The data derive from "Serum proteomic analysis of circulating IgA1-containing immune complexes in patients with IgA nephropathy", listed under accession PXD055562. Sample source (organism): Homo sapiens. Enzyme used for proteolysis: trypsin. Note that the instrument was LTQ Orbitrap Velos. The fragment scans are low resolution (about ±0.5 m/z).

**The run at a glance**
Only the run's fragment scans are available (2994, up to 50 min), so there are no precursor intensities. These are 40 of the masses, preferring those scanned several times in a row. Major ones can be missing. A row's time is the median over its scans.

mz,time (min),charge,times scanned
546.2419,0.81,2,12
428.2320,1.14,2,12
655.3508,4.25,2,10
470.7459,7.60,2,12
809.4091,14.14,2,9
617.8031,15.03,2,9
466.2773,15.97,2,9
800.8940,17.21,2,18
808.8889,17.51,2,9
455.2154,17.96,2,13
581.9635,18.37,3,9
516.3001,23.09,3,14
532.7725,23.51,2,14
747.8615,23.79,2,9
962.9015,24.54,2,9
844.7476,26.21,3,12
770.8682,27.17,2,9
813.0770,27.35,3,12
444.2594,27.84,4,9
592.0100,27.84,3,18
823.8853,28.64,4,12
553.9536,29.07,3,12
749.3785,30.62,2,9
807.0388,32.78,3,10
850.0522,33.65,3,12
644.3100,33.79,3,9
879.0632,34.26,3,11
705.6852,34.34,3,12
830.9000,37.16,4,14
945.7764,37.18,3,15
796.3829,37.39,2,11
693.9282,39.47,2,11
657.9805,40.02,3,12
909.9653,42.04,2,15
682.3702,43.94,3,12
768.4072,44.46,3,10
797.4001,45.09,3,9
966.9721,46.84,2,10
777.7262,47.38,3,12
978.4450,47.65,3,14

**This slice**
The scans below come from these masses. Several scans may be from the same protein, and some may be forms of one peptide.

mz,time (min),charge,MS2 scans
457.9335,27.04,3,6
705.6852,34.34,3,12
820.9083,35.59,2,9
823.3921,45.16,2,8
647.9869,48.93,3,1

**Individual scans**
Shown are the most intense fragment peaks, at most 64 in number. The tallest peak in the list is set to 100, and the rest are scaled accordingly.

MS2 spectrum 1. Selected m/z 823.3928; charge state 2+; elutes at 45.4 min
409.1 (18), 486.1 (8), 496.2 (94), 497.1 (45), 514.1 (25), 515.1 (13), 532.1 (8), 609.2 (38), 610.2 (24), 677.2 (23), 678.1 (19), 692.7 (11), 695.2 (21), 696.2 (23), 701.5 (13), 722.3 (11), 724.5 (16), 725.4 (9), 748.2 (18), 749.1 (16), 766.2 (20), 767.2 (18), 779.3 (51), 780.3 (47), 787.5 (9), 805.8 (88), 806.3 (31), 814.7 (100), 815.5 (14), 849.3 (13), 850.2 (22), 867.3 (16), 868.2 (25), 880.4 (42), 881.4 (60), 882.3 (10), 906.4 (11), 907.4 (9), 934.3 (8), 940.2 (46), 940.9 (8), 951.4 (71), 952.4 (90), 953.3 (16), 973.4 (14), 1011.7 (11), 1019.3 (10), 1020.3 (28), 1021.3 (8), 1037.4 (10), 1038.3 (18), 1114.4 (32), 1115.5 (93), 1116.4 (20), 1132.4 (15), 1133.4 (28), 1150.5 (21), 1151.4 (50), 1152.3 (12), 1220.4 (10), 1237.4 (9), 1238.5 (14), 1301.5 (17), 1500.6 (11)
Fragment matches: 409.1 (y3+) | 496.2 (y4+) | 609.2 (y5+) | 722.3 (y6+) | 779.3 (y7+) | 880.4 (y8+) | 951.4 (y9+) | 1114.4 (y10+) | 701.5 (y12++) | 532.1 (b4+) | 695.2 (b5+) | 766.2 (b6+) | 867.3 (b7+) | 1037.4 (b9+) | 1150.5 (b10+) | 1237.4 (b11+) | 934.3 (y9-NH3+) | 514.1 (b4-H2O+) | 677.2 (b5-H2O+) | 748.2 (b6-H2O+) | 849.3 (b7-H2O+) | 906.4 (b8-H2O+) | 1019.3 (b9-H2O+) | 1132.4 (b10-H2O+) | 814.7 (p-H2O++)
Sequences that fit:
1. EDTWYATGILSFDK	99%

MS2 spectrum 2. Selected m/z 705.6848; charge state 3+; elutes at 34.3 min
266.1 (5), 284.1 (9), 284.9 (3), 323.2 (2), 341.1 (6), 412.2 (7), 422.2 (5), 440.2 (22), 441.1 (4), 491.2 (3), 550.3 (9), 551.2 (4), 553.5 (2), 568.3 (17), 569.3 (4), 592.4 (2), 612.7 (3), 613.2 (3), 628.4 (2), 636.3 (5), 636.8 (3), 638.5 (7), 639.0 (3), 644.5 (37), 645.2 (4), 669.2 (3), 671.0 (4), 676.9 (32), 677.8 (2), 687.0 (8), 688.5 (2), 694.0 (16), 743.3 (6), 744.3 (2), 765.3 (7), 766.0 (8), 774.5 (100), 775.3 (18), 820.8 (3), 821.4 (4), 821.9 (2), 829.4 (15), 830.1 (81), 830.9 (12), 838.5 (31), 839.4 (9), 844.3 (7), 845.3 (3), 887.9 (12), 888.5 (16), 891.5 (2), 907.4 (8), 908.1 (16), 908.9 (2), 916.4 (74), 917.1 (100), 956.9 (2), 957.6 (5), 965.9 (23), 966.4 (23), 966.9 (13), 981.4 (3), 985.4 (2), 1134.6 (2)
Fragment matches: 743.3 (y7+) | 844.3 (y8+) | 981.4 (y9+) | 491.2 (y9++) | 612.7 (y11++) | 669.2 (y12++) | 774.5 (y14++) | 838.5 (y15++) | 887.9 (y16++) | 916.4 (y17++) | 965.9 (y18++) | 644.5 (y18+++) | 676.9 (y19+++) | 284.1 (b3+) | 341.1 (b4+) | 440.2 (b5+) | 568.3 (b6+) | 1134.6 (b11+) | 636.3 (b12++) | 687.0 (b13++) | 829.4 (y15-H2O++) | 266.1 (b3-H2O+) | 550.3 (b6-H2O+) | 441.1 (b5+ iso1) | 569.3 (b6+ iso1) | 744.3 (y7+ iso1) | 845.3 (y8+ iso1)
Sequences that fit:
1. SPVGVQPILNEHTFCAGMSK	99%

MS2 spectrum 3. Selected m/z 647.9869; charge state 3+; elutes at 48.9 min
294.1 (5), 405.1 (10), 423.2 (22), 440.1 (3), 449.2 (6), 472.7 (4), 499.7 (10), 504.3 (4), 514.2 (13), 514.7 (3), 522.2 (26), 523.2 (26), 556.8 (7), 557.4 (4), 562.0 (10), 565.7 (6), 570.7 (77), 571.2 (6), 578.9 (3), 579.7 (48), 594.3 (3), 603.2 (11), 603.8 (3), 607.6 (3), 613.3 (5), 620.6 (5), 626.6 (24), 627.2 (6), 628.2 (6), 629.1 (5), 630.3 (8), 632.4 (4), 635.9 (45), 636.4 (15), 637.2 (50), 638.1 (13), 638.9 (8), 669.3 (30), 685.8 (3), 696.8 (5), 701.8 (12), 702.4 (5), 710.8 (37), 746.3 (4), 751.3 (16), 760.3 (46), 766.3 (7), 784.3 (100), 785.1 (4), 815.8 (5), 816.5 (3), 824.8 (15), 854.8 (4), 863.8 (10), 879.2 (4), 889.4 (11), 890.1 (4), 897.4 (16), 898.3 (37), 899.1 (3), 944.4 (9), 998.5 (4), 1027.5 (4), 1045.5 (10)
Fragment matches: 294.1 (y2+) | 423.2 (y3+) | 522.2 (y4+) | 669.3 (y5+) | 784.3 (y6+) | 897.4 (y7+) | 449.2 (y7++) | 998.5 (y8+) | 499.7 (y8++) | 863.8 (y14++) | 613.3 (b5+) | 944.4 (b8+) | 472.7 (b8++) | 1045.5 (b9+) | 579.7 (b10++) | 637.2 (b11++) | 710.8 (b12++) | 760.3 (b13++) | 824.8 (b14++) | 898.3 (b15++) | 405.1 (y3-H2O+) | 504.3 (y4-H2O+) | 766.3 (y6-H2O+) | 1027.5 (b9-H2O+) | 514.2 (b9-H2O++) | 701.8 (b12-H2O++) | 751.3 (b13-H2O++) | 889.4 (b15-H2O++) | 785.1 (y6+ iso1)
Sequences that fit:
1. NTFHIPSFTIDFVEM(ox)K	99%

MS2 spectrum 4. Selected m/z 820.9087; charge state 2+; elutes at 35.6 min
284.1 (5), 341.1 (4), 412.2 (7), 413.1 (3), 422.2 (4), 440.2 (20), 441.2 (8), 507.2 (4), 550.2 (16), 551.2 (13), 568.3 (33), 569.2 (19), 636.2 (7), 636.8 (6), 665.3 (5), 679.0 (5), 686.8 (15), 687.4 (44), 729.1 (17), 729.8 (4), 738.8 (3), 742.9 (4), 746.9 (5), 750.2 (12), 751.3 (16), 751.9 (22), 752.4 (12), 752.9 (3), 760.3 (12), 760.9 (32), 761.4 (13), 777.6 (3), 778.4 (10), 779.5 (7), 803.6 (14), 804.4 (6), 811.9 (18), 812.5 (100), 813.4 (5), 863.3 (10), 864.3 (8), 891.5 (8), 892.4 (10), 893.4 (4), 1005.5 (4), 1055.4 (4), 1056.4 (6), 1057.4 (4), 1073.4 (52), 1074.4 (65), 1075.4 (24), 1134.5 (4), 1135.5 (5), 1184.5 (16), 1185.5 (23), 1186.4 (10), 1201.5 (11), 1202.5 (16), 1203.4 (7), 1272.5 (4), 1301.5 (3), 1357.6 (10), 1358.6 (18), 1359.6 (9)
Relative to scan 2, this peptide measures about 474.23 Da lighter. Recurring here: that scan's b3+, b4+, b5+, b6+, b11+ and b13++. Moved by the same mass, divided by the ion's charge: scan 2's y9+ to 507.2 (y4+ here), y18++ to 729.1 (y13++ here).
Fragment matches: 507.2 (y4+) | 636.2 (y5+) | 750.2 (y6+) | 863.3 (y7+) | 1073.4 (y9+) | 1201.5 (y10+) | 1357.6 (y12+) | 729.1 (y13++) | 284.1 (b3+) | 341.1 (b4+) | 440.2 (b5+) | 568.3 (b6+) | 665.3 (b7+) | 778.4 (b8+) | 891.5 (b9+) | 1005.5 (b10+) | 1134.5 (b11+) | 686.8 (b13++) | 760.9 (b14++) | 1055.4 (y9-H2O+) | 1056.4 (y9-NH3+) | 1184.5 (y10-NH3+) | 422.2 (b5-H2O+) | 550.2 (b6-H2O+) | 761.4 (b8-NH3+) | 412.2 (a5+) | 811.9 (p-H2O++) | 441.2 (b5+ iso1) | 1057.4 (y9-NH3+ iso1)
Sequences that fit:
1. SPVGVQPILNEHTFC	99%

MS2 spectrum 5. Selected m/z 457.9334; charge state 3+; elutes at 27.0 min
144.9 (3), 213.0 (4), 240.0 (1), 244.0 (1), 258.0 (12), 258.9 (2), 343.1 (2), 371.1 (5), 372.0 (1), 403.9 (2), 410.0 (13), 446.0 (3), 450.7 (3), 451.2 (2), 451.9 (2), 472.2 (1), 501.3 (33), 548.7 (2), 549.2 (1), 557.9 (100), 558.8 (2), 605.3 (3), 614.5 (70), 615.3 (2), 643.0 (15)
Fragment matches: 450.7 (y8++) | 501.3 (y9++) | 557.9 (y10++) | 614.5 (y11++) | 410.0 (y11+++) | 643.0 (y12++) | 144.9 (b2+) | 258.0 (b3+) | 371.1 (b4+) | 472.2 (b5+) | 548.7 (y10-H2O++) | 372.0 (b4+ iso1)
Sequences that fit:
1. SGLLTSLKDNVPK	99%

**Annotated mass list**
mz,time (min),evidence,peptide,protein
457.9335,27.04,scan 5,SGLLTSLKDNVPK,APOB
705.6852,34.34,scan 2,SPVGVQPILNEHTFCAGMSK,HP
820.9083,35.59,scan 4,SPVGVQPILNEHTFC,HP (or a close relative)
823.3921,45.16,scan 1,EDTWYATGILSFDK,HP
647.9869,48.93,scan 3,NTFHIPSFTIDFVEM(ox)K,APOB

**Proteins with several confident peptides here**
- Scans 1, 2 and 4: 3 peptides of Haptoglobin (HP, P00738). These scans cover residues 326-345 and 366-379 of its 406 residues. 1 of the peptides could also come from a close relative.
- Scans 3 and 5: 2 peptides of Apolipoprotein B-100 (APOB, P04114). These scans cover residues 2654-2669 and 4064-4076 of its 4563 residues.